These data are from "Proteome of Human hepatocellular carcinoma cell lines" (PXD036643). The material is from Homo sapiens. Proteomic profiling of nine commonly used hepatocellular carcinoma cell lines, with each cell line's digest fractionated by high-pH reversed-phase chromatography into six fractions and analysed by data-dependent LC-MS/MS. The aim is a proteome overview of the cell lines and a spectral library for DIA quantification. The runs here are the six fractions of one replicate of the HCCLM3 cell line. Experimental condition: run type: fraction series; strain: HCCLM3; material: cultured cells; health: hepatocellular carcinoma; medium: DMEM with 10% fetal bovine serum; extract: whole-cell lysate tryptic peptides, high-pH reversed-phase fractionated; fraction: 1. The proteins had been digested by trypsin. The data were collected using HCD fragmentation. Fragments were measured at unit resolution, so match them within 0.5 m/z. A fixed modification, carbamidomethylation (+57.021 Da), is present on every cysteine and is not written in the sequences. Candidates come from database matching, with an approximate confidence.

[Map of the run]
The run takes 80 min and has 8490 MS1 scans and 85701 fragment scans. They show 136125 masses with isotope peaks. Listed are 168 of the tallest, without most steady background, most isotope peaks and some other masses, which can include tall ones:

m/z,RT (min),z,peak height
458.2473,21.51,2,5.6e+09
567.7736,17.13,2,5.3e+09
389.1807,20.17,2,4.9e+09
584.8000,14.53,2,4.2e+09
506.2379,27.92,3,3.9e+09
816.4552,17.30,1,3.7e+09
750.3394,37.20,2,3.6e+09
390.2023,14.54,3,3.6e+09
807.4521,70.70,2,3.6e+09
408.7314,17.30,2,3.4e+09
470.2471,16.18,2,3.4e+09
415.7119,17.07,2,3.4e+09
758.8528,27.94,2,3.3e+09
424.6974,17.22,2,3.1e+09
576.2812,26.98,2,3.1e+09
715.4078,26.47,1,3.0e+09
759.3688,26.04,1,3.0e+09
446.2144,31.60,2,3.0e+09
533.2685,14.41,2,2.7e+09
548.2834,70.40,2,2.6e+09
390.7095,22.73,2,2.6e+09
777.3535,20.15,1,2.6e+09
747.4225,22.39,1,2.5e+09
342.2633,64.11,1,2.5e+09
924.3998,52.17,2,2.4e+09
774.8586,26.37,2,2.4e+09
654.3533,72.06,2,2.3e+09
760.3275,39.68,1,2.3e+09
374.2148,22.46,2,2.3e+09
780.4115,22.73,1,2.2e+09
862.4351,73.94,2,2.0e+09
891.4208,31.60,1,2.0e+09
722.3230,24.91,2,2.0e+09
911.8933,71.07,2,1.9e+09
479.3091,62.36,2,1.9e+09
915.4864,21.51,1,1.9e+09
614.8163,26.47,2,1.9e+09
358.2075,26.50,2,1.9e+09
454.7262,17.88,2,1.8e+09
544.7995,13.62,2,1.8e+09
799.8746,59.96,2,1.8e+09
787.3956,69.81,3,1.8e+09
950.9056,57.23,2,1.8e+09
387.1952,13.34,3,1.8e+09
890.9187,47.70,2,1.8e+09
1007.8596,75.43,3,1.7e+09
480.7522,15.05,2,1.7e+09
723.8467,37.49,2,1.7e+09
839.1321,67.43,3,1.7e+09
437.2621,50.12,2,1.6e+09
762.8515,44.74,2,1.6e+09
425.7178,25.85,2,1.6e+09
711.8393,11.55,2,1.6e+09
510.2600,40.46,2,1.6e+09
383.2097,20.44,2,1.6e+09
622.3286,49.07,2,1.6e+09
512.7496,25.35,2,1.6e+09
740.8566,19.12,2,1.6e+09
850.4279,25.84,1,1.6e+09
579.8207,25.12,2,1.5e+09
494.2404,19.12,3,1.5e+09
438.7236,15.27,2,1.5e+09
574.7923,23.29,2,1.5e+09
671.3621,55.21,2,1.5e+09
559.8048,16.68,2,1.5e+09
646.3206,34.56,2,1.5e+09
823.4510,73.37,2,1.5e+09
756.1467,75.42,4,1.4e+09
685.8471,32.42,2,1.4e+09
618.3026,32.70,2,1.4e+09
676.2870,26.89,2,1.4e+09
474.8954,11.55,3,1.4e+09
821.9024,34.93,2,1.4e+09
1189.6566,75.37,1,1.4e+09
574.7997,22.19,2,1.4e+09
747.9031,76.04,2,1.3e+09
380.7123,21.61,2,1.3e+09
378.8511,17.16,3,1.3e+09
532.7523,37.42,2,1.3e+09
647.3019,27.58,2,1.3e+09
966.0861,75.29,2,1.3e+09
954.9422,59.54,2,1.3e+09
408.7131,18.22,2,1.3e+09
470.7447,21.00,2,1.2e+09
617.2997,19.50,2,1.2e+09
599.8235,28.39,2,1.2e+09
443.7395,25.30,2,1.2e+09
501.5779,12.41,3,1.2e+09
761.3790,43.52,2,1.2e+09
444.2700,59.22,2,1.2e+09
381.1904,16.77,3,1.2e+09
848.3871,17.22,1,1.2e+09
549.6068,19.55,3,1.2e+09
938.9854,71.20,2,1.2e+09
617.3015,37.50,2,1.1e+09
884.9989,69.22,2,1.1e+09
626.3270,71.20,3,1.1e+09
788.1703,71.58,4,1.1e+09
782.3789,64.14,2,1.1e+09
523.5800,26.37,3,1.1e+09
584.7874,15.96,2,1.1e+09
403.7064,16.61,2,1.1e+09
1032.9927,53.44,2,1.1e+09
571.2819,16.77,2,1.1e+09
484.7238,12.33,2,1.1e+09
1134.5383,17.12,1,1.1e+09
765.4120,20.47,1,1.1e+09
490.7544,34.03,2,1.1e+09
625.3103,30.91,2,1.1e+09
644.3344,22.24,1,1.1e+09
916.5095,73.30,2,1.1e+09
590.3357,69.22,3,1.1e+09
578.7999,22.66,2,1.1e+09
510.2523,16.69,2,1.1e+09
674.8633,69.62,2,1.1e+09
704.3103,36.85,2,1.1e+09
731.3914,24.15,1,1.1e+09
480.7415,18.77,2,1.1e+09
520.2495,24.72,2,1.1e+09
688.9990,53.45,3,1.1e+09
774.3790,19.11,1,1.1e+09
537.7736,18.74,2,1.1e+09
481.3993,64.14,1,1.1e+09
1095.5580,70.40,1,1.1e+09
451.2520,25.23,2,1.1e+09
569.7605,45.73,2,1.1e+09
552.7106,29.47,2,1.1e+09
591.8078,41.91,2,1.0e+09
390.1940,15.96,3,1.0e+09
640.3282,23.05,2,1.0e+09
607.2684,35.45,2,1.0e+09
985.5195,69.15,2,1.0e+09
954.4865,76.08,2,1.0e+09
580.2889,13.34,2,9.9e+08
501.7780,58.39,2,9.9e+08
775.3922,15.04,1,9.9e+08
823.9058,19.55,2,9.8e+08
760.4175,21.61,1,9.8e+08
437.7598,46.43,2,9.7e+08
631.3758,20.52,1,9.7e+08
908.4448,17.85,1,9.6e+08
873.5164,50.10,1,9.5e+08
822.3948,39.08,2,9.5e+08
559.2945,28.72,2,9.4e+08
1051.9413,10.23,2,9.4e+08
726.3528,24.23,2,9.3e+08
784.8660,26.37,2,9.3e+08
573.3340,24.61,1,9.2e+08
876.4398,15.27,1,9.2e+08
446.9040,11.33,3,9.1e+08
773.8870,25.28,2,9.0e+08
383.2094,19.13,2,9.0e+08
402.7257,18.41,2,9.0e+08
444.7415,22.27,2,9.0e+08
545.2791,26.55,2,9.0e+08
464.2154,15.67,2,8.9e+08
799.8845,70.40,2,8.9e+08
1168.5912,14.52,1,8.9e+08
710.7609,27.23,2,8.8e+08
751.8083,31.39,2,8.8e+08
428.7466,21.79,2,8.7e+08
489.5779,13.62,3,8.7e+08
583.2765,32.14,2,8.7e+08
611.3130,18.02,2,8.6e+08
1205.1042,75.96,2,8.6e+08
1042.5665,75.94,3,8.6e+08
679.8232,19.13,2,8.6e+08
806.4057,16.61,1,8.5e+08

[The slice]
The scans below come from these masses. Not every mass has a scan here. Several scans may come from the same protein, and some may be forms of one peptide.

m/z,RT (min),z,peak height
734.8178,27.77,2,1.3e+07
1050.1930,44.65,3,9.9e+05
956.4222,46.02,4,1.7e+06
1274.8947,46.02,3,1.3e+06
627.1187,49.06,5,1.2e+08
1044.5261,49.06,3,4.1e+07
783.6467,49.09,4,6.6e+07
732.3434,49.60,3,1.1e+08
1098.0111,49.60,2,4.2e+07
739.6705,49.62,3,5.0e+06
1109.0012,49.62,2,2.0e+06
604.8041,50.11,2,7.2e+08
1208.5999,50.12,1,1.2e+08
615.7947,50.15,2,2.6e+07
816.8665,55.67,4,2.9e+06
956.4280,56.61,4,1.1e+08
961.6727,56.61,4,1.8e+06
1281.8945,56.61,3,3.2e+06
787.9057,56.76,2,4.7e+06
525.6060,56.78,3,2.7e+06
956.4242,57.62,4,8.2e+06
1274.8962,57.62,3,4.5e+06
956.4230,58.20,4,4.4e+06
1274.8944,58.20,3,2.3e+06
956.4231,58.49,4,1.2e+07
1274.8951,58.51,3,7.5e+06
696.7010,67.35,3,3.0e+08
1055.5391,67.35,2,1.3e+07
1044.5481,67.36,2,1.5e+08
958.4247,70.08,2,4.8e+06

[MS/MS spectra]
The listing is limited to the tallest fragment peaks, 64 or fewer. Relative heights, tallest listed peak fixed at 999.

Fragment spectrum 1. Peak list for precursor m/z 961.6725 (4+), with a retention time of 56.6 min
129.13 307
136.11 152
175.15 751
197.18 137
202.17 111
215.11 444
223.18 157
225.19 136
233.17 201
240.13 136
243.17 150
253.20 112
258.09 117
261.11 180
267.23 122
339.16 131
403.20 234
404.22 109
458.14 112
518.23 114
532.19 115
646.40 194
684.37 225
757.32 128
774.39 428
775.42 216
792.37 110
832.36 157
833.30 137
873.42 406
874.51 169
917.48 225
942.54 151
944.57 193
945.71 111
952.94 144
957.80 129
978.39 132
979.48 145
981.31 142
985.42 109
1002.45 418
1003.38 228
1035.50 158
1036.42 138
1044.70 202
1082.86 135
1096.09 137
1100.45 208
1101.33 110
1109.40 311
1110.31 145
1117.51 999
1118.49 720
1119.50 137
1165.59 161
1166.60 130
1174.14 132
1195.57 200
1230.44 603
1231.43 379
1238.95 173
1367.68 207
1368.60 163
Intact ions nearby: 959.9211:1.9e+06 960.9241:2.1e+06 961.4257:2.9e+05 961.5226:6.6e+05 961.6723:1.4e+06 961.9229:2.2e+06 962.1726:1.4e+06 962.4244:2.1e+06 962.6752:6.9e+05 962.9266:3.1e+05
Interpretation: ELNSNHDGADETSEKEQQEAIEHIDEVQNEIDR plus a sodium ion in place of a proton (+21.982 Da), site not determined (highly likely, 90%)
Peak identities: 175.15 = y1, 403.20 = y3, 202.17 = y3^2, 532.19 = y4, 646.40 = y5, 774.39 = y6, 873.42 = y7, 1002.45 = y8, 1117.51 = y9, 1230.44 = y10, 1367.68 = y11, 684.37 = y11^2, 1044.70 = y17^2, 243.17 = b2, 757.32 = y6-NH3, 225.19 = b2-H2O, 339.16 = b3-H2O, 792.37 = b7-H2O, 1165.59 = b21-H2O^2, 215.11 = a2, 1035.50 = b10-H2O or y17-H2O^2, 1238.95 = b22^2 or y32^3, 775.42 = y6 M+1, 874.51 = y7 M+1, 1003.38 = y8 M+1, 1118.49 = y9 M+1, 1231.43 = y10 M+1, 1368.60 = y11 M+1

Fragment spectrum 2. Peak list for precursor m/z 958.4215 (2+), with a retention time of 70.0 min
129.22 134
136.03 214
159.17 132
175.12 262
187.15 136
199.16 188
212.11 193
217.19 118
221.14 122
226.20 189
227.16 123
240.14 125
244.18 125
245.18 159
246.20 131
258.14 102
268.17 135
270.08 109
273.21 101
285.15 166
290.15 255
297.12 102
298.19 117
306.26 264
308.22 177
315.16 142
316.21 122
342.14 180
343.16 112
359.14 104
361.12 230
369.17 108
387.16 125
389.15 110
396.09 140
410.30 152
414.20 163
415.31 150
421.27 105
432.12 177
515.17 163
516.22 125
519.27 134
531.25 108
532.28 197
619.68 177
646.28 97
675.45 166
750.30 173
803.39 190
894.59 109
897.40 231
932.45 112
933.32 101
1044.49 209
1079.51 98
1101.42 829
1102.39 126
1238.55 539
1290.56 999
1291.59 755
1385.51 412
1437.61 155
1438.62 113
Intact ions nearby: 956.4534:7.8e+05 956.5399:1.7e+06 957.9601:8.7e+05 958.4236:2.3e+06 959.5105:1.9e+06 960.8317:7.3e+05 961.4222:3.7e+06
Interpretation: GSESAVFHGFFSMPEMR (almost certain, 99%)
Peak identities: 175.12 = y1, 306.26 = y2, 532.28 = y4, 750.30 = y6, 897.40 = y7, 1044.49 = y8, 1101.42 = y9, 1238.55 = y10, 619.68 = y10^2, 1385.51 = y11, 361.12 = b4, 432.12 = b5, 531.25 = b6, 646.28 = y5-NH3, 414.20 = b5-H2O, 1102.39 = y9 M+1

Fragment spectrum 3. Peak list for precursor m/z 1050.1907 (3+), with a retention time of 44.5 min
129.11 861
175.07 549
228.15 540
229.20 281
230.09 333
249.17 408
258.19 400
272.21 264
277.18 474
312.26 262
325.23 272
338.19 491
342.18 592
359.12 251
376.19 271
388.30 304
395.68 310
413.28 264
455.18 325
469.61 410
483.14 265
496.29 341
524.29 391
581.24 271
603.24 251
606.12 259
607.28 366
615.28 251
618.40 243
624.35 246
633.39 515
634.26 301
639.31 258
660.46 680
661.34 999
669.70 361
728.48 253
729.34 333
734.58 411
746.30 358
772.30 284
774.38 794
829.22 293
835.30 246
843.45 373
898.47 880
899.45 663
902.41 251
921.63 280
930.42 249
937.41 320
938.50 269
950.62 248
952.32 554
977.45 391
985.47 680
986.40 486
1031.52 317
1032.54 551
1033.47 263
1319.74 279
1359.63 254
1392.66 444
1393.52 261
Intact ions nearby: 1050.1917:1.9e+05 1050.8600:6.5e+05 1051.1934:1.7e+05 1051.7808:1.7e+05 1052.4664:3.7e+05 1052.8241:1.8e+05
Interpretation: ALSDHHIYLEGTLLKPN[+0.9840]M[+15.9949]VTPGHACTQK (about even, 55%); ALSDHHIYLEGTLLKPNM[+15.9949]VTPGHACTQK with an M+1 precursor (less likely, 25%)
A deamidated peptide is hard to tell from a heavier isotope of the unmodified one.
Peak identities, assuming the first: 376.19 = y3, 607.28 = y5, 898.47 = y8, 729.34 = y13^2, 985.47 = y18^2, 921.63 = y24^3, 272.21 = b3, 524.29 = b5, 661.34 = b6, 774.38 = b7, 937.41 = b8, 129.11 = y1-H2O, 1032.54 = b9-H2O, 1319.74 = b12-H2O, 1033.47 = b9-H2O M+1

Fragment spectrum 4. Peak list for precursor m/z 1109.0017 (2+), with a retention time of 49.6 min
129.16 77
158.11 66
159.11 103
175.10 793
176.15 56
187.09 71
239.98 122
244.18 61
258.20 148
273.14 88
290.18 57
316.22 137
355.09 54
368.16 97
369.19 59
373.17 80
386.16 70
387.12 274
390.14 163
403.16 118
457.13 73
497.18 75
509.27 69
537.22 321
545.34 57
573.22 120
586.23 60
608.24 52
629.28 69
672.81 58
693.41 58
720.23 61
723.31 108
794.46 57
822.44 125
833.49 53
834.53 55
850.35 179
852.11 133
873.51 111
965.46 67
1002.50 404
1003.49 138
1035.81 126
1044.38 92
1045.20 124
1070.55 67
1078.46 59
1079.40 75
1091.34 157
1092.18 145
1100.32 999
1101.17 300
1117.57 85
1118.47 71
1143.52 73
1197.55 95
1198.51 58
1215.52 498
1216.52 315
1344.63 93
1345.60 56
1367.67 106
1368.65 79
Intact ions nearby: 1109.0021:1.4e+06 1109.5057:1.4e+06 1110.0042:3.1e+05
Compared with scan 1, this peptide measures about 1626.67 Da lighter. Recurring here: scan 1's y1, y3, y7, y8, y9, y11 and y17^2.
Interpretation: EQQEAIEHIDEVQNEIDR + a sodium ion in place of a proton (+21.982 Da) (site open) (highly likely, 90%)
Peak identities: 175.10 = y1, 290.18 = y2, 403.16 = y3, 873.51 = y7, 1002.50 = y8, 1117.57 = y9, 1367.67 = y11, 1044.38 = y17^2, 258.20 = b2, 386.16 = b3, 537.22 = b4, 608.24 = b5, 850.35 = b7, 1215.52 = b10, 1344.63 = b11, 672.81 = b11^2, 158.11 = y1-NH3, 273.14 = y2-NH3, 629.28 = y5-NH3, 239.98 = b2-H2O, 368.16 = b3-H2O, 1197.55 = b10-H2O, 509.27 = a4, 693.41 = a6, 822.44 = a7, 1100.32 = parent-H2O^2, 1003.49 = y8 M+1, 1118.47 = y9 M+1, 1216.52 = b10 M+1, 1345.60 = b11 M+1, 1368.65 = y11 M+1

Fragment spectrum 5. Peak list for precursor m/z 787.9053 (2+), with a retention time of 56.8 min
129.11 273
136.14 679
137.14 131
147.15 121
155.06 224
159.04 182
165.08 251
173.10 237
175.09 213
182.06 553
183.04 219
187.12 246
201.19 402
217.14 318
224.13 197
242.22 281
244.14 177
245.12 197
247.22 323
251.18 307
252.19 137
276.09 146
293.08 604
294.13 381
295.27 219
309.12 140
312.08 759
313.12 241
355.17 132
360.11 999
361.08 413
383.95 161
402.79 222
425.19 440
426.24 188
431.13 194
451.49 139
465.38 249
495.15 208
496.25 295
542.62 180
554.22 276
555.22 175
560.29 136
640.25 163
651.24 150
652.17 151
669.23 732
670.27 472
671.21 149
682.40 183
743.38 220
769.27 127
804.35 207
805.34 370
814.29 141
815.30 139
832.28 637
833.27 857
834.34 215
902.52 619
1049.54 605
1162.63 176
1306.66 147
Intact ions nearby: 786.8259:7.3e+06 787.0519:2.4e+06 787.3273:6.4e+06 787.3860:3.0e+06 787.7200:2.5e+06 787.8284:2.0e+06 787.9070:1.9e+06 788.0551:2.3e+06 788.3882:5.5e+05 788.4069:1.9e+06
Interpretation: GNPGSLFGYSVALHR (almost certain, 99%)
Peak identities: 175.09 = y1, 312.08 = y2, 425.19 = y3, 496.25 = y4, 682.40 = y6, 902.52 = y8, 1049.54 = y9, 1162.63 = y10, 1306.66 = y12, 155.06 = b2-NH3, 309.12 = b4-NH3, 136.14 = Imm-Y

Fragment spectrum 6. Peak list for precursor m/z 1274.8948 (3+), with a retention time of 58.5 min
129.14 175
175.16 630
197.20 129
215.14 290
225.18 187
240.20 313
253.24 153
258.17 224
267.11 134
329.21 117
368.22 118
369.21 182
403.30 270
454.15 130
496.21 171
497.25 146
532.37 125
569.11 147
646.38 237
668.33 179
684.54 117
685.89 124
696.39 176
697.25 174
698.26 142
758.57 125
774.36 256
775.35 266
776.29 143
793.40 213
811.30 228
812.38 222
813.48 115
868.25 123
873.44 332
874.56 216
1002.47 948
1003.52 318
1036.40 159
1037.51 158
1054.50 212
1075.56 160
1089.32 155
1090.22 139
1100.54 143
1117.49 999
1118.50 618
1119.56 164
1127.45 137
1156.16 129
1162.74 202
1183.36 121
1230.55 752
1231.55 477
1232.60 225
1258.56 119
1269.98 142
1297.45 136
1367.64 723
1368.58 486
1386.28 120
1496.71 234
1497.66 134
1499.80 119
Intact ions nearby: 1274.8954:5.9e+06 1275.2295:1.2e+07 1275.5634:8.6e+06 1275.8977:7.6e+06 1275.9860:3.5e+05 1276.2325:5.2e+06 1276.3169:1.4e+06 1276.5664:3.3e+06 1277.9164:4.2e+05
Interpretation: ELNSN[+0.9840]HDGADETSEKEQQEAIEHIDEVQNEIDR (about even, 50%); ELN[+0.9840]SNHDGADETSEKEQQEAIEHIDEVQNEIDR (about even, 45%)
The peaks do not settle the modification site.
Peak identities, assuming the first: 175.16 = y1, 403.30 = y3, 532.37 = y4, 646.38 = y5, 774.36 = y6, 873.44 = y7, 1002.47 = y8, 1117.49 = y9, 1230.55 = y10, 1367.64 = y11, 684.54 = y11^2, 1496.71 = y12, 775.35 = y19^3, 1269.98 = y21^2, 1127.45 = y29^3, 696.39 = b6, 811.30 = b7, 868.25 = b8, 1054.50 = b10, 1183.36 = b11, 1297.45 = b23^2, 1100.54 = y9-NH3, 225.18 = b2-H2O, 793.40 = b7-H2O, 1036.40 = b10-H2O, 215.14 = a2, 329.21 = a3, 668.33 = a6, 874.56 = y7 M+1, 1003.52 = y8 M+1, 1118.50 = y9 M+1, 1231.55 = y10 M+1, 1368.58 = y11 M+1, 1497.66 = y12 M+1

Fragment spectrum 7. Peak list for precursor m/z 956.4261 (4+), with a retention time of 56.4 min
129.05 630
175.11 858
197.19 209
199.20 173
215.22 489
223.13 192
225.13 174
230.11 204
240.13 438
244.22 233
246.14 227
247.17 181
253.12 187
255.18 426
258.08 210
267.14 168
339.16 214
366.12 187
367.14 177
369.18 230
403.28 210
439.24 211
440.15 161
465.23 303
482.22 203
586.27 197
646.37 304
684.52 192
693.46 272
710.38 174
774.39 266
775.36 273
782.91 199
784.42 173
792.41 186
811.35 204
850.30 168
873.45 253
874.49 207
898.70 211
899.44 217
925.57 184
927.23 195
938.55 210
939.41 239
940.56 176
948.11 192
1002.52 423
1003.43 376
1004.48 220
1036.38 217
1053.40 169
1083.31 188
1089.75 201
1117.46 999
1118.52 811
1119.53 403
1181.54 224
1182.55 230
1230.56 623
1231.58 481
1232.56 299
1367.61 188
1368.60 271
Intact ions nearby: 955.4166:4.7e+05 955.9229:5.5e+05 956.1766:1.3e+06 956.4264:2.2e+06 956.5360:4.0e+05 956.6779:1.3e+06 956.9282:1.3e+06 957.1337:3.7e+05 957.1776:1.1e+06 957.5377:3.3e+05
Interpretation: ELNSNHDGADETSEKEQQEAIEHIDEVQNEIDR with an M+1 precursor (more likely than not, 80%); ELNSN[+0.9840]HDGADETSEKEQQEAIEHIDEVQNEIDR (less likely, 5%)
Peak identities, assuming the first: 175.11 = y1, 403.28 = y3, 646.37 = y5, 774.39 = y6, 873.45 = y7, 1002.52 = y8, 1117.46 = y9, 1230.56 = y10, 1367.61 = y11, 684.52 = y11^2, 938.55 = b9, 1053.40 = b10, 1182.55 = b11, 586.27 = b16^3, 225.13 = b2-H2O, 339.16 = b3-H2O, 792.41 = b7-H2O, 850.30 = b8-NH3, 1036.38 = b10-NH3, 215.22 = a2, 1118.52 = y9 M+1, 1231.58 = y10 M+1

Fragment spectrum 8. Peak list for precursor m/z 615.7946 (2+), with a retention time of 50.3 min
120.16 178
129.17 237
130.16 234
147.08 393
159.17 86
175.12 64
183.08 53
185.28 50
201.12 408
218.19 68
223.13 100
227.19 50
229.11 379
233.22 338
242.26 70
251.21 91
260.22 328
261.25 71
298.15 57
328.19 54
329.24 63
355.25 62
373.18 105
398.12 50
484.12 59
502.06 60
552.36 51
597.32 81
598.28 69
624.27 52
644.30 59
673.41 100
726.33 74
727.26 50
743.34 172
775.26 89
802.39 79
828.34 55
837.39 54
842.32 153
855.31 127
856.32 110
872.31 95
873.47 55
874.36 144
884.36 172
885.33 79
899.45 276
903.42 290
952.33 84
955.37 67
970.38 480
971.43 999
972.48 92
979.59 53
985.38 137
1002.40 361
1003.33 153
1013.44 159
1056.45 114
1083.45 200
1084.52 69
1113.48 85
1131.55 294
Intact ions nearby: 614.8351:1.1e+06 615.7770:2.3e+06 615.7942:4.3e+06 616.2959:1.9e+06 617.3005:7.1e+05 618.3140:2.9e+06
Interpretation: not identified

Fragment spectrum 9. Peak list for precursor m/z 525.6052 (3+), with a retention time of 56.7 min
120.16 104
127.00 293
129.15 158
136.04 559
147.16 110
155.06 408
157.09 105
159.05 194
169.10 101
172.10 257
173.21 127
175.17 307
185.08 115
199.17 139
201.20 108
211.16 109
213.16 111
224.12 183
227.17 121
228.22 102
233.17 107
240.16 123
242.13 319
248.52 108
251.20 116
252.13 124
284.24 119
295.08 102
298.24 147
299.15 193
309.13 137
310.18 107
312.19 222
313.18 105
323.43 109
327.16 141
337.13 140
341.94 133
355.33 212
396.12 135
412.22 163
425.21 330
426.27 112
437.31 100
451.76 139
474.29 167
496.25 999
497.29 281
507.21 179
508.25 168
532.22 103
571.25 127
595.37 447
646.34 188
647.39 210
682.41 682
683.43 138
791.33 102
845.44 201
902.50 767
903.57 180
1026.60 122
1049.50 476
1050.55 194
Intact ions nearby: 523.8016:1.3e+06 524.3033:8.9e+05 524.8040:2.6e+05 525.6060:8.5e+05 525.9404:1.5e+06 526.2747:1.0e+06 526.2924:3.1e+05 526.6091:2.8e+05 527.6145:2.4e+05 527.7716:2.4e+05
The same neutral mass as scan 5, in a different charge state and at about the same time. The peaks in common include scan 5's y1, y2, y3, y4, y6, y8 and y9.
Interpretation: GNPGSLFGYSVALHR (almost certain, 99%)
Peak identities: 175.17 = y1, 312.19 = y2, 425.21 = y3, 213.16 = y3^2, 496.25 = y4, 595.37 = y5, 682.41 = y6, 341.94 = y6^2, 845.44 = y7, 902.50 = y8, 451.76 = y8^2, 1049.50 = y9, 172.10 = b2, 337.13 = b7^2, 155.06 = b2-NH3, 252.13 = b3-NH3, 309.13 = b4-NH3, 396.12 = b5-NH3, 298.24 = y5^2 or a4, 120.16 = Imm-F, 136.04 = Imm-Y, 426.27 = y3 M+1, 497.29 = y4 M+1, 683.43 = y6 M+1, 903.57 = y8 M+1, 1050.55 = y9 M+1

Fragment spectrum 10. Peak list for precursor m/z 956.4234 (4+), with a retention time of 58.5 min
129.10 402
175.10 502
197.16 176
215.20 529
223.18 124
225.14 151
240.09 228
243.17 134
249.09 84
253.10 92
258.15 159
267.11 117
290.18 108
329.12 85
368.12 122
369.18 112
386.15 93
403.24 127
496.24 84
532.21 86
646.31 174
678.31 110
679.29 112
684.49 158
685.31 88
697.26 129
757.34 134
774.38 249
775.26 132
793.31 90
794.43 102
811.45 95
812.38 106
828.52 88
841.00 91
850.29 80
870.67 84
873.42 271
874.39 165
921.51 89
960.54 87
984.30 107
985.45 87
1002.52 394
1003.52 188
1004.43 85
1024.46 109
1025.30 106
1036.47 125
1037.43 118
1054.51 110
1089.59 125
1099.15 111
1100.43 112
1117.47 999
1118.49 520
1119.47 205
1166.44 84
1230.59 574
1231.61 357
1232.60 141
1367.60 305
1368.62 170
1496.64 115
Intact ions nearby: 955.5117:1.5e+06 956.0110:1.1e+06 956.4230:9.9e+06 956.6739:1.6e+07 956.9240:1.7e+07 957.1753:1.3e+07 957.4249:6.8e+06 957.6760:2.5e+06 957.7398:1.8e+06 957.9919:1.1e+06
Compared with scan 1, the neutral mass is about 21.00 Da lighter. Shared peaks include that scan's y5, y6, y7, y8, y9, y10, y11 and y11^2.
Interpretation: ELN[+0.9840]SNHDGADETSEKEQQEAIEHIDEVQNEIDR (about even, 55%); ELNSN[+0.9840]HDGADETSEKEQQEAIEHIDEVQNEIDR (about even, 45%)
The peaks do not settle the modification site.
Peak identities, assuming the first: 175.10 = y1, 290.18 = y2, 403.24 = y3, 532.21 = y4, 646.31 = y5, 774.38 = y6, 873.42 = y7, 1002.52 = y8, 1117.47 = y9, 1230.59 = y10, 1367.60 = y11, 684.49 = y11^2, 1496.64 = y12, 841.00 = y14^2, 243.17 = b2, 811.45 = b7, 757.34 = y6-NH3, 960.54 = y16-H2O^2, 1024.46 = y17-H2O^2, 225.14 = b2-H2O, 678.31 = b6-H2O, 679.29 = b6-NH3, 793.31 = b7-H2O, 850.29 = b8-H2O, 1036.47 = b10-H2O, 1166.44 = b11-NH3, 215.20 = a2, 775.26 = y6 M+1, 874.39 = y7 M+1, 1003.52 = y8 M+1, 1118.49 = y9 M+1, 1231.61 = y10 M+1, 1368.62 = y11 M+1

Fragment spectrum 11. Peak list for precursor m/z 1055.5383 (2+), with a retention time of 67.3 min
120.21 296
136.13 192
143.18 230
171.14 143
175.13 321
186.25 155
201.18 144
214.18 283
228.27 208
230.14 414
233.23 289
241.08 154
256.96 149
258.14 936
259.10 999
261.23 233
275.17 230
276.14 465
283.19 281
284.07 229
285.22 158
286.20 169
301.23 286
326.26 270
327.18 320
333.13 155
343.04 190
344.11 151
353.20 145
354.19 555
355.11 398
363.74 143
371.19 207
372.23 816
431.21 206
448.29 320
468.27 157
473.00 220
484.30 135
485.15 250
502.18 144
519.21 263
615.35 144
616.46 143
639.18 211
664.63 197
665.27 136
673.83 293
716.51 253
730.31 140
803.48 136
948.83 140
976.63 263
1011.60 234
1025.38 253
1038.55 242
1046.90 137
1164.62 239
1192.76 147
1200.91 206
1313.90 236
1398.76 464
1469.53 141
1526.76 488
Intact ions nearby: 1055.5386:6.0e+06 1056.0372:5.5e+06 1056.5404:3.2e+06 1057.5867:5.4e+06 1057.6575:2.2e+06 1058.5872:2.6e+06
Interpretation: VNPCIGGVILFHETLYQK plus a sodium ion in place of a proton (+21.982 Da), site not determined (about even, 40%)
Peak identities: 275.17 = y2, 803.48 = y6, 1313.90 = y10, 1469.53 = y12, 1526.76 = y13, 214.18 = b2, 258.14 = y2-NH3, 186.25 = a2, 283.19 = a3, 120.21 = Imm-F, 136.13 = Imm-Y

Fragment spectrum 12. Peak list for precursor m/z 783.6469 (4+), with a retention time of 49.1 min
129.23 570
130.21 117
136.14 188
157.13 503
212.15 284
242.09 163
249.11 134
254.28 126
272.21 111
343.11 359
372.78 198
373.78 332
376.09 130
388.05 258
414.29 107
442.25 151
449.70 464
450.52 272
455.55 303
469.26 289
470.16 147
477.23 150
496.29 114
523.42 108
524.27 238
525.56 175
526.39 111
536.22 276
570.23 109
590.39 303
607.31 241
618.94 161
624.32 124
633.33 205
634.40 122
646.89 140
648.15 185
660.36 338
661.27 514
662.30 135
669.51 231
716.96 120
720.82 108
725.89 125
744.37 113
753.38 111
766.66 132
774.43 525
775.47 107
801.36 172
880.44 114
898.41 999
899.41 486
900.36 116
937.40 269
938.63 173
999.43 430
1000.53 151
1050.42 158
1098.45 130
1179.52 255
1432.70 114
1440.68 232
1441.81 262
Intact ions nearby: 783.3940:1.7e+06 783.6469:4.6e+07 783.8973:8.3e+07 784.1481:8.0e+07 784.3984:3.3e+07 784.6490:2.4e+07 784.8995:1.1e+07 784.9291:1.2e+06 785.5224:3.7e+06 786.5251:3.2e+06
Interpretation: ALSDHHIYLEGTLLKPNMVTPGHACTQK (almost certain, 99%)
Peak identities: 376.09 = y3, 536.22 = y4, 607.31 = y5, 744.37 = y6, 372.78 = y6^2, 801.36 = y7, 898.41 = y8, 449.70 = y8^2, 999.43 = y9, 1098.45 = y10, 1440.68 = y13, 720.82 = y13^2, 272.21 = b3, 524.27 = b5, 661.27 = b6, 774.43 = b7, 937.40 = b8, 469.26 = b8^2, 1050.42 = b9, 1179.52 = b10, 590.39 = b10^2, 618.94 = b11^2, 669.51 = b12^2, 725.89 = b13^2, 880.44 = y8-H2O, 1432.70 = b13-H2O, 157.13 = a2, 496.29 = a5, 136.14 = Imm-Y, 662.30 = b6 M+1, 775.47 = b7 M+1, 899.41 = y8 M+1, 1000.53 = y9 M+1, 1441.81 = y13 M+1

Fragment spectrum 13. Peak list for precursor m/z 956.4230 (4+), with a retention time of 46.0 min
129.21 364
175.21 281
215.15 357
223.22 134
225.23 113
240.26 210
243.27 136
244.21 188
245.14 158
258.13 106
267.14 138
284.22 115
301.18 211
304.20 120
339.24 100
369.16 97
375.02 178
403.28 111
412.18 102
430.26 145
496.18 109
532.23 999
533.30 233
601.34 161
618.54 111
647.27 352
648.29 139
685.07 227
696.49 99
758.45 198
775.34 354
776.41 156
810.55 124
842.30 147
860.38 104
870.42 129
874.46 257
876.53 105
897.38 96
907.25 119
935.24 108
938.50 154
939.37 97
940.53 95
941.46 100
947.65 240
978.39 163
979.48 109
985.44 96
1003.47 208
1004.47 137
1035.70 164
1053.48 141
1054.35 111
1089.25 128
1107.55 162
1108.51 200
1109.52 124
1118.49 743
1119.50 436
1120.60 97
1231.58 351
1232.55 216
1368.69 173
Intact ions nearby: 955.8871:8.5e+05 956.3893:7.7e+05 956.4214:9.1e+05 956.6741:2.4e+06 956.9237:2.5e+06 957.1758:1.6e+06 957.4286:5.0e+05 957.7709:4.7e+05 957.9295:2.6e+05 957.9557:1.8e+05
Relative to scan 1, the neutral mass is about 21.00 Da lighter. Shared peaks include that scan's b2, y1, y3 and y4.
Interpretation: ELNSNHDGADETSEKEQQEAIEHIDEVQN[+0.9840]EIDR (highly likely, 95%)
Peak identities: 175.21 = y1, 403.28 = y3, 532.23 = y4, 647.27 = y5, 775.34 = y6, 874.46 = y7, 1003.47 = y8, 1118.49 = y9, 1231.58 = y10, 1368.69 = y11, 685.07 = y11^2, 243.27 = b2, 938.50 = b9, 1053.48 = b10, 985.44 = y8-H2O, 215.15 = a2, 339.24 = b3-H2O or b6-H2O^2, 533.30 = y4 M+1, 648.29 = y5 M+1, 776.41 = y6 M+1, 939.37 = b9 M+1, 1004.47 = y8 M+1, 1054.35 = b10 M+1, 1119.50 = y9 M+1, 1232.55 = y10 M+1

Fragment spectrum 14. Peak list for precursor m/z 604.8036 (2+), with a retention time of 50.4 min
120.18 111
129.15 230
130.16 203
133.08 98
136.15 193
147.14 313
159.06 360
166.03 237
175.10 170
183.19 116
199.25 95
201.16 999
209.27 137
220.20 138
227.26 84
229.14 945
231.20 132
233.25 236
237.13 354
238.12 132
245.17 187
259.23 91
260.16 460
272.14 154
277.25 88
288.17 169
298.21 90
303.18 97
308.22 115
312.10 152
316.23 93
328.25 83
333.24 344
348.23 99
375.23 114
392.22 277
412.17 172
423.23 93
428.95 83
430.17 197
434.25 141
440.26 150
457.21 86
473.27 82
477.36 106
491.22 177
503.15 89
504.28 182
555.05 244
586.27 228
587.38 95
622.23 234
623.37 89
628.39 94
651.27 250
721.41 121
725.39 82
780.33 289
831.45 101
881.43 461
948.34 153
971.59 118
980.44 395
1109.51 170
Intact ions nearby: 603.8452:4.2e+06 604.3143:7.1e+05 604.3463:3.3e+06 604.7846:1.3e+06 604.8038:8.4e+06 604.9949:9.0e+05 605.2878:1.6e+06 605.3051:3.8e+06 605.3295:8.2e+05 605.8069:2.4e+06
Interpretation: VEVTEFEDIK (almost certain, 99%)
Peak identities: 147.14 = y1, 260.16 = y2, 375.23 = y3, 504.28 = y4, 651.27 = y5, 780.33 = y6, 881.43 = y7, 980.44 = y8, 1109.51 = y9, 229.14 = b2, 328.25 = b3, 129.15 = y1-H2O, 201.16 = a2, 120.18 = Imm-F

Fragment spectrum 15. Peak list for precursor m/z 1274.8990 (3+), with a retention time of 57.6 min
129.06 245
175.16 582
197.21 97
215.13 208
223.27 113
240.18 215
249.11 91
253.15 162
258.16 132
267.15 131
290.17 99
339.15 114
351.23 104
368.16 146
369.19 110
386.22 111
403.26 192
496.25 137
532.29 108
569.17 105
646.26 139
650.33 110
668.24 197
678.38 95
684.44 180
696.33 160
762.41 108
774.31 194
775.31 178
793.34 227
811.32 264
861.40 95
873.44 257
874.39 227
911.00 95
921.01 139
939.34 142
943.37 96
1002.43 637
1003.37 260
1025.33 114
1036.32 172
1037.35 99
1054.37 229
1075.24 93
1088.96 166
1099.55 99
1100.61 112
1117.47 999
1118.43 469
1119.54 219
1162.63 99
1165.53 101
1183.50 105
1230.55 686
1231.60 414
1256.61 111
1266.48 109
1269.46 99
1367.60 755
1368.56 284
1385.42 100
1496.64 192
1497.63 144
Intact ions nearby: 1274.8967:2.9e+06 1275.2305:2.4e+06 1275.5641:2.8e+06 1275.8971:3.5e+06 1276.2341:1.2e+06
Same neutral mass as scan 13, at another charge, but 12 min later. A modification may sit on another residue here, which would move the fragments between the two sites. The peaks in common include scan 13's y1, y3 and y4.
Interpretation: ELNSN[+0.9840]HDGADETSEKEQQEAIEHIDEVQNEIDR (highly likely, 85%); ELN[+0.9840]SNHDGADETSEKEQQEAIEHIDEVQNEIDR (less likely, 10%)
The peaks do not settle the modification site.
Peak identities, assuming the first: 175.16 = y1, 290.17 = y2, 403.26 = y3, 532.29 = y4, 646.26 = y5, 774.31 = y6, 873.44 = y7, 1002.43 = y8, 1117.47 = y9, 1230.55 = y10, 1367.60 = y11, 684.44 = y11^2, 1496.64 = y12, 1385.42 = y23^2, 696.33 = b6, 811.32 = b7, 939.34 = b9, 1054.37 = b10, 1183.50 = b11, 943.37 = b17^2, 339.15 = b3-H2O, 793.34 = b7-H2O, 1036.32 = b10-H2O, 1266.48 = b12-H2O, 215.13 = a2, 668.24 = a6, 1088.96 = y18-H2O^2 or y28^3, 1003.37 = y8 M+1, 1118.43 = y9 M+1, 1231.60 = y10 M+1, 1368.56 = y11 M+1, 1497.63 = y12 M+1

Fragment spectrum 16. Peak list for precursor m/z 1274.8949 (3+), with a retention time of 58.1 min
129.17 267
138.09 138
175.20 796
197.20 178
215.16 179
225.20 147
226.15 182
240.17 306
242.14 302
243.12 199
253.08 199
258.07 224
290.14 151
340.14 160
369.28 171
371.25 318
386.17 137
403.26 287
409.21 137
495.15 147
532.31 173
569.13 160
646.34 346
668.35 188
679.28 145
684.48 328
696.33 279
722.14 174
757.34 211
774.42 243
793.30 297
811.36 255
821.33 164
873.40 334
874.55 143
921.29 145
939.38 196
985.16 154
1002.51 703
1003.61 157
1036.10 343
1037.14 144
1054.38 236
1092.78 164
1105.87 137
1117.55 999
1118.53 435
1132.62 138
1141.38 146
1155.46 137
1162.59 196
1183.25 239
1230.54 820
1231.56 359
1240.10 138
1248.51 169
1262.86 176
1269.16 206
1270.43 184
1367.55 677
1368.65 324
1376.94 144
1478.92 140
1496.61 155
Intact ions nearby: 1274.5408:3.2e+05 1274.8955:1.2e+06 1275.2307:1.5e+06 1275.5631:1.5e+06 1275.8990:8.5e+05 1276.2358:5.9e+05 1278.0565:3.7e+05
The same neutral mass as scan 13, at another charge, but 12 min later. A modification may sit on another residue here, which would move the fragments between the two sites. Recurring here: that scan's y1, y3 and y4.
Interpretation: ELN[+0.9840]SNHDGADETSEKEQQEAIEHIDEVQNEIDR (more likely than not, 70%); ELNSN[+0.9840]HDGADETSEKEQQEAIEHIDEVQNEIDR (less likely, 25%)
The peaks do not settle the modification site.
Peak identities, assuming the first: 175.20 = y1, 290.14 = y2, 403.26 = y3, 532.31 = y4, 646.34 = y5, 774.42 = y6, 873.40 = y7, 1002.51 = y8, 1117.55 = y9, 1230.54 = y10, 1367.55 = y11, 684.48 = y11^2, 1496.61 = y12, 1270.43 = y21^2, 696.33 = b6, 811.36 = b7, 939.38 = b9, 1054.38 = b10, 386.17 = y3-NH3, 757.34 = y6-NH3, 225.20 = b2-H2O, 340.14 = b3-H2O, 679.28 = b6-NH3, 793.30 = b7-H2O, 215.16 = a2, 668.35 = a6, 1269.16 = parent-H2O^3, 874.55 = y7 M+1, 1003.61 = y8 M+1, 1118.53 = y9 M+1, 1231.56 = y10 M+1, 1368.65 = y11 M+1

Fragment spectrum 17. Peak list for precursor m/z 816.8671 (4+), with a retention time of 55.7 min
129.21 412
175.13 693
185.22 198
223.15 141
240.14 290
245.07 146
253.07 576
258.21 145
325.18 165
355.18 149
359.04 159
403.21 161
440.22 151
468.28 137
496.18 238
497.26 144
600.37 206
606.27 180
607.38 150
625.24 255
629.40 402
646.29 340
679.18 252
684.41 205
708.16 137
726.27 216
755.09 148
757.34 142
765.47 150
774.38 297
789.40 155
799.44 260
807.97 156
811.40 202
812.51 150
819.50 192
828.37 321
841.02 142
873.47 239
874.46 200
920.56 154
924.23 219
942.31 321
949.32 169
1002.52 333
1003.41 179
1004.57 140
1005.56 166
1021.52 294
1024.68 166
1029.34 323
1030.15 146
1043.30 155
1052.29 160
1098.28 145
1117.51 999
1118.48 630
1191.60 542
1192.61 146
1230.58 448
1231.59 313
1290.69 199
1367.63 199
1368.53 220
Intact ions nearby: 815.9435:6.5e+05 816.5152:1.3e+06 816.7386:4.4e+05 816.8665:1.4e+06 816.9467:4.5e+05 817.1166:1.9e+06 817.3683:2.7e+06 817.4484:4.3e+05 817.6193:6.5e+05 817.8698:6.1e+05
Compared with scan 15, the neutral mass is about 558.24 Da lighter. Shared peaks include that scan's y5, y6, y7, y8, y9, y10, y11 and y11^2. Moved by the same mass: scan 15's b7 to 253.07 (b2 here), b10 to 496.18 (b5 here), b11 to 625.24 (b6 here).
Interpretation: HDGADETSEKEQQEAIEHIDEVQNEIDR (almost certain, 99%)
Peak identities: 175.13 = y1, 403.21 = y3, 646.29 = y5, 774.38 = y6, 873.47 = y7, 1002.52 = y8, 1117.51 = y9, 1230.58 = y10, 1367.63 = y11, 684.41 = y11^2, 841.02 = y14^2, 1098.28 = y18^2, 1043.30 = y27^3, 253.07 = b2, 496.18 = b5, 625.24 = b6, 726.27 = b7, 942.31 = b9, 600.37 = b11^2, 828.37 = b15^2, 949.32 = b17^2, 679.18 = b18^3, 757.34 = y6-NH3, 708.16 = b7-H2O, 819.50 = b15-H2O^2, 1003.41 = y8 M+1, 1118.48 = y9 M+1, 1231.59 = y10 M+1

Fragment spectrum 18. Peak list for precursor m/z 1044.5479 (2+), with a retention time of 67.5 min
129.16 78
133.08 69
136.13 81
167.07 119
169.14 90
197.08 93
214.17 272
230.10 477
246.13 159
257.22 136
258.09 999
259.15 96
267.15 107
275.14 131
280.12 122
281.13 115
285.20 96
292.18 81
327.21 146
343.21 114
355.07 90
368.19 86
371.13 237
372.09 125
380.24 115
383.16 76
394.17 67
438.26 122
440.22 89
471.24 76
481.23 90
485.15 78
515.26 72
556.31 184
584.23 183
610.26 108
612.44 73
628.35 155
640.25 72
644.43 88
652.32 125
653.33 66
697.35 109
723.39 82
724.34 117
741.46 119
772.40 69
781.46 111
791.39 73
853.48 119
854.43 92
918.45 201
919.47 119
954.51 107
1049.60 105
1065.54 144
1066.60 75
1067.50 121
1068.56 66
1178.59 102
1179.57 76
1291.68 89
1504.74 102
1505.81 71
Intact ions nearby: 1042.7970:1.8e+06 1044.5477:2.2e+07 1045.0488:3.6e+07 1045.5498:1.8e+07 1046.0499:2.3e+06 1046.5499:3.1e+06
Interpretation: VNPCIGGVILFHETLYQK (almost certain, 99%)
Peak identities: 275.14 = y2, 438.26 = y3, 652.32 = y5, 781.46 = y6, 918.45 = y7, 1065.54 = y8, 1178.59 = y9, 1291.68 = y10, 724.34 = y12^2, 1504.74 = y13, 214.17 = b2, 471.24 = b4, 584.23 = b5, 129.16 = y1-H2O, 257.22 = y2-H2O, 258.09 = y2-NH3, 197.08 = b2-NH3, 556.31 = a5, 136.13 = Imm-Y, 653.33 = y5 M+1, 919.47 = y7 M+1, 1066.60 = y8 M+1, 1179.57 = y9 M+1, 1505.81 = y13 M+1

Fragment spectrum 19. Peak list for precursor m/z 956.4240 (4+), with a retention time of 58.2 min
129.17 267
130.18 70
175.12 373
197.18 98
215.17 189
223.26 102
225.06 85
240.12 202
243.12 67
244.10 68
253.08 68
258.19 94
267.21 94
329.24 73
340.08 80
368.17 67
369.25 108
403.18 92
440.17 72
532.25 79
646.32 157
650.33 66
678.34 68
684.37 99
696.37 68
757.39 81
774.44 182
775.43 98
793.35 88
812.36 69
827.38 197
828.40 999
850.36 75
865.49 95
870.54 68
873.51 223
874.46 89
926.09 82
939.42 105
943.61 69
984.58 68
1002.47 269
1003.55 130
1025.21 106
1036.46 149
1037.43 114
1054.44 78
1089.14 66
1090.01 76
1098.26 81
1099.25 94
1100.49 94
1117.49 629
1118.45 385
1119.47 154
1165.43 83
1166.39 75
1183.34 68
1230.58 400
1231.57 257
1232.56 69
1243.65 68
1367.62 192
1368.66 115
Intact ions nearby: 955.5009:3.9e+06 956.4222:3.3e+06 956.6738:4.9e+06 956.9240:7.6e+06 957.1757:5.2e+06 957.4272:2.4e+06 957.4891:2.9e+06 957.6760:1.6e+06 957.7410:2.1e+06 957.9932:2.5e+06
The same precursor as scan 13, but 12 min later. A modification may sit on another residue here, which would move the fragments between the two sites. The peaks in common include that scan's b2, y1, y3 and y4.
Interpretation: ELN[+0.9840]SNHDGADETSEKEQQEAIEHIDEVQNEIDR (about even, 60%); ELNSN[+0.9840]HDGADETSEKEQQEAIEHIDEVQNEIDR (about even, 40%)
The peaks do not settle the modification site.
Peak identities, assuming the first: 175.12 = y1, 403.18 = y3, 532.25 = y4, 646.32 = y5, 774.44 = y6, 873.51 = y7, 1002.47 = y8, 1117.49 = y9, 1230.58 = y10, 1367.62 = y11, 684.37 = y11^2, 243.12 = b2, 223.26 = b4^2, 696.37 = b6, 939.42 = b9, 1054.44 = b10, 1183.34 = b11, 943.61 = b17^2, 757.39 = y6-NH3, 225.06 = b2-H2O, 340.08 = b3-H2O, 678.34 = b6-H2O, 793.35 = b7-H2O, 850.36 = b8-H2O, 1036.46 = b10-H2O, 1165.43 = b11-H2O, 870.54 = b16-H2O^2, 215.17 = a2, 775.43 = y6 M+1, 874.46 = y7 M+1, 1003.55 = y8 M+1, 1037.43 = b10-H2O M+1, 1118.45 = y9 M+1, 1231.57 = y10 M+1, 1368.66 = y11 M+1

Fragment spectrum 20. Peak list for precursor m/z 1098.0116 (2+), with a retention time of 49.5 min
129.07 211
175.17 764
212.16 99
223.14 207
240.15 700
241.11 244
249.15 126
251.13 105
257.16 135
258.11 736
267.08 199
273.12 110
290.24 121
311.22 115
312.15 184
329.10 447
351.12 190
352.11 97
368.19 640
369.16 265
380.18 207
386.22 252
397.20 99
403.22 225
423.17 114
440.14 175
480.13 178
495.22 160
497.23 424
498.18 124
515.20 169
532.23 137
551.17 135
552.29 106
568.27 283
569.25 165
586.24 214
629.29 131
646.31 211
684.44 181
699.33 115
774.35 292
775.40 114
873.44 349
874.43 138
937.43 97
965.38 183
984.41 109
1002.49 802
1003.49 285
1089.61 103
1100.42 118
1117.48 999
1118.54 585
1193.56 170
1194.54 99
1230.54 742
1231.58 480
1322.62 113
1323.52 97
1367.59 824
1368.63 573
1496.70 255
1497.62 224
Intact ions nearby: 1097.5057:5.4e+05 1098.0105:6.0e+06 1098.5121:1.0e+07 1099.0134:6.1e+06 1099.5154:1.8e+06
Against scan 4, this peptide measures about 21.98 Da lighter. The peaks in common include that scan's b2, y1, y2, y3, y7, y8, y9 and y11. Moved by the same mass: that scan's b4 to 515.20, b5 to 586.24, b10 to 1193.56, b11 to 1322.62.
Interpretation: EQQEAIEHIDEVQNEIDR (almost certain, 99%)
Peak identities: 175.17 = y1, 290.24 = y2, 403.22 = y3, 532.23 = y4, 646.31 = y5, 774.35 = y6, 873.44 = y7, 1002.49 = y8, 1117.48 = y9, 1230.54 = y10, 1367.59 = y11, 684.44 = y11^2, 1496.70 = y12, 258.11 = b2, 515.20 = b4, 586.24 = b5, 699.33 = b6, 965.38 = b8, 1193.56 = b10, 1322.62 = b11, 273.12 = y2-NH3, 629.29 = y5-NH3, 984.41 = y8-H2O, 240.15 = b2-H2O, 368.19 = b3-H2O, 497.23 = b4-H2O, 568.27 = b5-H2O, 937.43 = a8, 386.22 = b3 or y3-NH3, 775.40 = y6 M+1, 874.43 = y7 M+1, 1003.49 = y8 M+1, 1118.54 = y9 M+1, 1194.54 = b10 M+1, 1231.58 = y10 M+1, 1323.52 = b11 M+1, 1368.63 = y11 M+1, 1497.62 = y12 M+1

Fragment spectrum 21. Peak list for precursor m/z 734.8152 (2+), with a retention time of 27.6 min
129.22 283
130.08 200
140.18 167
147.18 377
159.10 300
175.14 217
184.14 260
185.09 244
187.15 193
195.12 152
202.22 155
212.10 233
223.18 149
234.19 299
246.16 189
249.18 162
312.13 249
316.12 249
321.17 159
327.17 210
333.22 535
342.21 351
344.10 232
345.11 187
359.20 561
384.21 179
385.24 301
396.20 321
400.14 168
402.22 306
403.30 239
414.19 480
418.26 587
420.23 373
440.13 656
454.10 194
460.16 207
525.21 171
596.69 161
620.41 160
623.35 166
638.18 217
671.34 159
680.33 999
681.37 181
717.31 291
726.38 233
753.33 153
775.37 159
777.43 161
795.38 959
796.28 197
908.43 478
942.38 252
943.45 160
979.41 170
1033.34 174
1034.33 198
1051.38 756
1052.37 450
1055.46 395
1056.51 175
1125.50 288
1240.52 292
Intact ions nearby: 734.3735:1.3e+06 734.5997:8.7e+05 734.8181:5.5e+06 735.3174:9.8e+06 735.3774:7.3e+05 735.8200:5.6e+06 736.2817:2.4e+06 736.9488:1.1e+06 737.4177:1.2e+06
Interpretation: EFHLNESGDPSSK with a sodium ion in place of a proton (+21.982 Da); the site is not settled (highly likely, 90%)
Peak identities: 147.18 = y1, 234.19 = y2, 321.17 = y3, 418.26 = y4, 942.38 = y9, 1055.46 = y10, 596.69 = y11^2, 414.19 = b3, 1051.38 = b9, 129.22 = y1-H2O, 396.20 = b3-H2O, 623.35 = b5-H2O, 753.33 = b6-NH3, 1033.34 = b9-H2O, 1034.33 = b9-NH3, 249.18 = a2, 943.45 = y9 M+1, 1052.37 = b9 M+1, 1056.51 = y10 M+1

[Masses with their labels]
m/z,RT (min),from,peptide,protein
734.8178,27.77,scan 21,"EFHLNESGDPSSK and a sodium ion in place of a proton (+21.982 Da), position not fixed by the fragments",SET (or a close relative)
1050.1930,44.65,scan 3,ALSDHHIYLEGTLLKPN[+0.9840]M[+15.9949]VTPGHACTQK (uncertain),ALDOA
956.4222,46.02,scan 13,ELNSNHDGADETSEKEQQEAIEHIDEVQN[+0.9840]EIDR,SET
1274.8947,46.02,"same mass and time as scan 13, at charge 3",ELNSNHDGADETSEKEQQEAIEHIDEVQN[+0.9840]EIDR,SET
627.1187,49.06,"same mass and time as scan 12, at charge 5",ALSDHHIYLEGTLLKPNMVTPGHACTQK,ALDOA
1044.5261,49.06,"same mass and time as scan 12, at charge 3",ALSDHHIYLEGTLLKPNMVTPGHACTQK,ALDOA
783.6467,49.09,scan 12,ALSDHHIYLEGTLLKPNMVTPGHACTQK,ALDOA
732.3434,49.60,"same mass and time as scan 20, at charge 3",EQQEAIEHIDEVQNEIDR,SET (or a close relative)
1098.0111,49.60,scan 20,EQQEAIEHIDEVQNEIDR,SET (or a close relative)
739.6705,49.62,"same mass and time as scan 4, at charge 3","EQQEAIEHIDEVQNEIDR, carrying a sodium ion in place of a proton (+21.982 Da) at an undetermined site",SET (or a close relative)
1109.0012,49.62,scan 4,"EQQEAIEHIDEVQNEIDR plus a sodium ion in place of a proton (+21.982 Da), site not determined",SET (or a close relative)
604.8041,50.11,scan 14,VEVTEFEDIK,SET (or a close relative)
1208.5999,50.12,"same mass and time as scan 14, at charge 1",VEVTEFEDIK,SET (or a close relative)
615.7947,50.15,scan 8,unlabelled,-
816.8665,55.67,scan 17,HDGADETSEKEQQEAIEHIDEVQNEIDR,SET
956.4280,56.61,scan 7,ELNSNHDGADETSEKEQQEAIEHIDEVQNEIDR with an M+1 precursor (modification uncertain),SET
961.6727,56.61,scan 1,ELNSNHDGADETSEKEQQEAIEHIDEVQNEIDR with a sodium ion in place of a proton (+21.982 Da) (unlocalised),SET
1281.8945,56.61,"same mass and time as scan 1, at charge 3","ELNSNHDGADETSEKEQQEAIEHIDEVQNEIDR plus a sodium ion in place of a proton (+21.982 Da), site not determined",SET
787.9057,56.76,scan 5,GNPGSLFGYSVALHR,ITGA3
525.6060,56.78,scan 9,GNPGSLFGYSVALHR,ITGA3
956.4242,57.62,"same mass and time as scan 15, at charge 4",ELNSN[+0.9840]HDGADETSEKEQQEAIEHIDEVQNEIDR (site uncertain),SET
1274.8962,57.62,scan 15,ELNSN[+0.9840]HDGADETSEKEQQEAIEHIDEVQNEIDR (site uncertain),SET
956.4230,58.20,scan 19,ELN[+0.9840]SNHDGADETSEKEQQEAIEHIDEVQNEIDR (site uncertain),SET
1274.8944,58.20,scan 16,ELN[+0.9840]SNHDGADETSEKEQQEAIEHIDEVQNEIDR (site uncertain),SET
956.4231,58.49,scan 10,ELN[+0.9840]SNHDGADETSEKEQQEAIEHIDEVQNEIDR (site uncertain),SET
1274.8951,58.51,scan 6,ELNSN[+0.9840]HDGADETSEKEQQEAIEHIDEVQNEIDR (site uncertain),SET
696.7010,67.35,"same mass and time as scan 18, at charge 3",VNPCIGGVILFHETLYQK,ALDOA
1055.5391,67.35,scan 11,"VNPCIGGVILFHETLYQK, carrying a sodium ion in place of a proton (+21.982 Da) at an undetermined site (only a guess)","ALDOA, if the peptide is right"
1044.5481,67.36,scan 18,VNPCIGGVILFHETLYQK,ALDOA
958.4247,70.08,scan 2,GSESAVFHGFFSMPEMR,ITGA3

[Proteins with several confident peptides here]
- Scans 1, 4, 6, 7, 10, 13, 14, 15, 16, 17, 19, 20 and 21: 5 peptides of Isoform 2 of Protein SET (SET, Q01105-2). These scans cover residues 12-44, 110-119 and 142-154 of its 277 residues. 3 of the peptides could also come from a close relative.
- Scans 2, 5 and 9: 2 peptides of Integrin alpha-3 (ITGA3, P26006). These scans cover residues 46-60 and 533-549 of its 1051 residues.
- Scans 3, 12 and 18: 2 peptides of Fructose-bisphosphate aldolase A (ALDOA, P04075). These scans cover residues 70-87 and 216-243 of its 364 residues. Scan 11 may belong here too.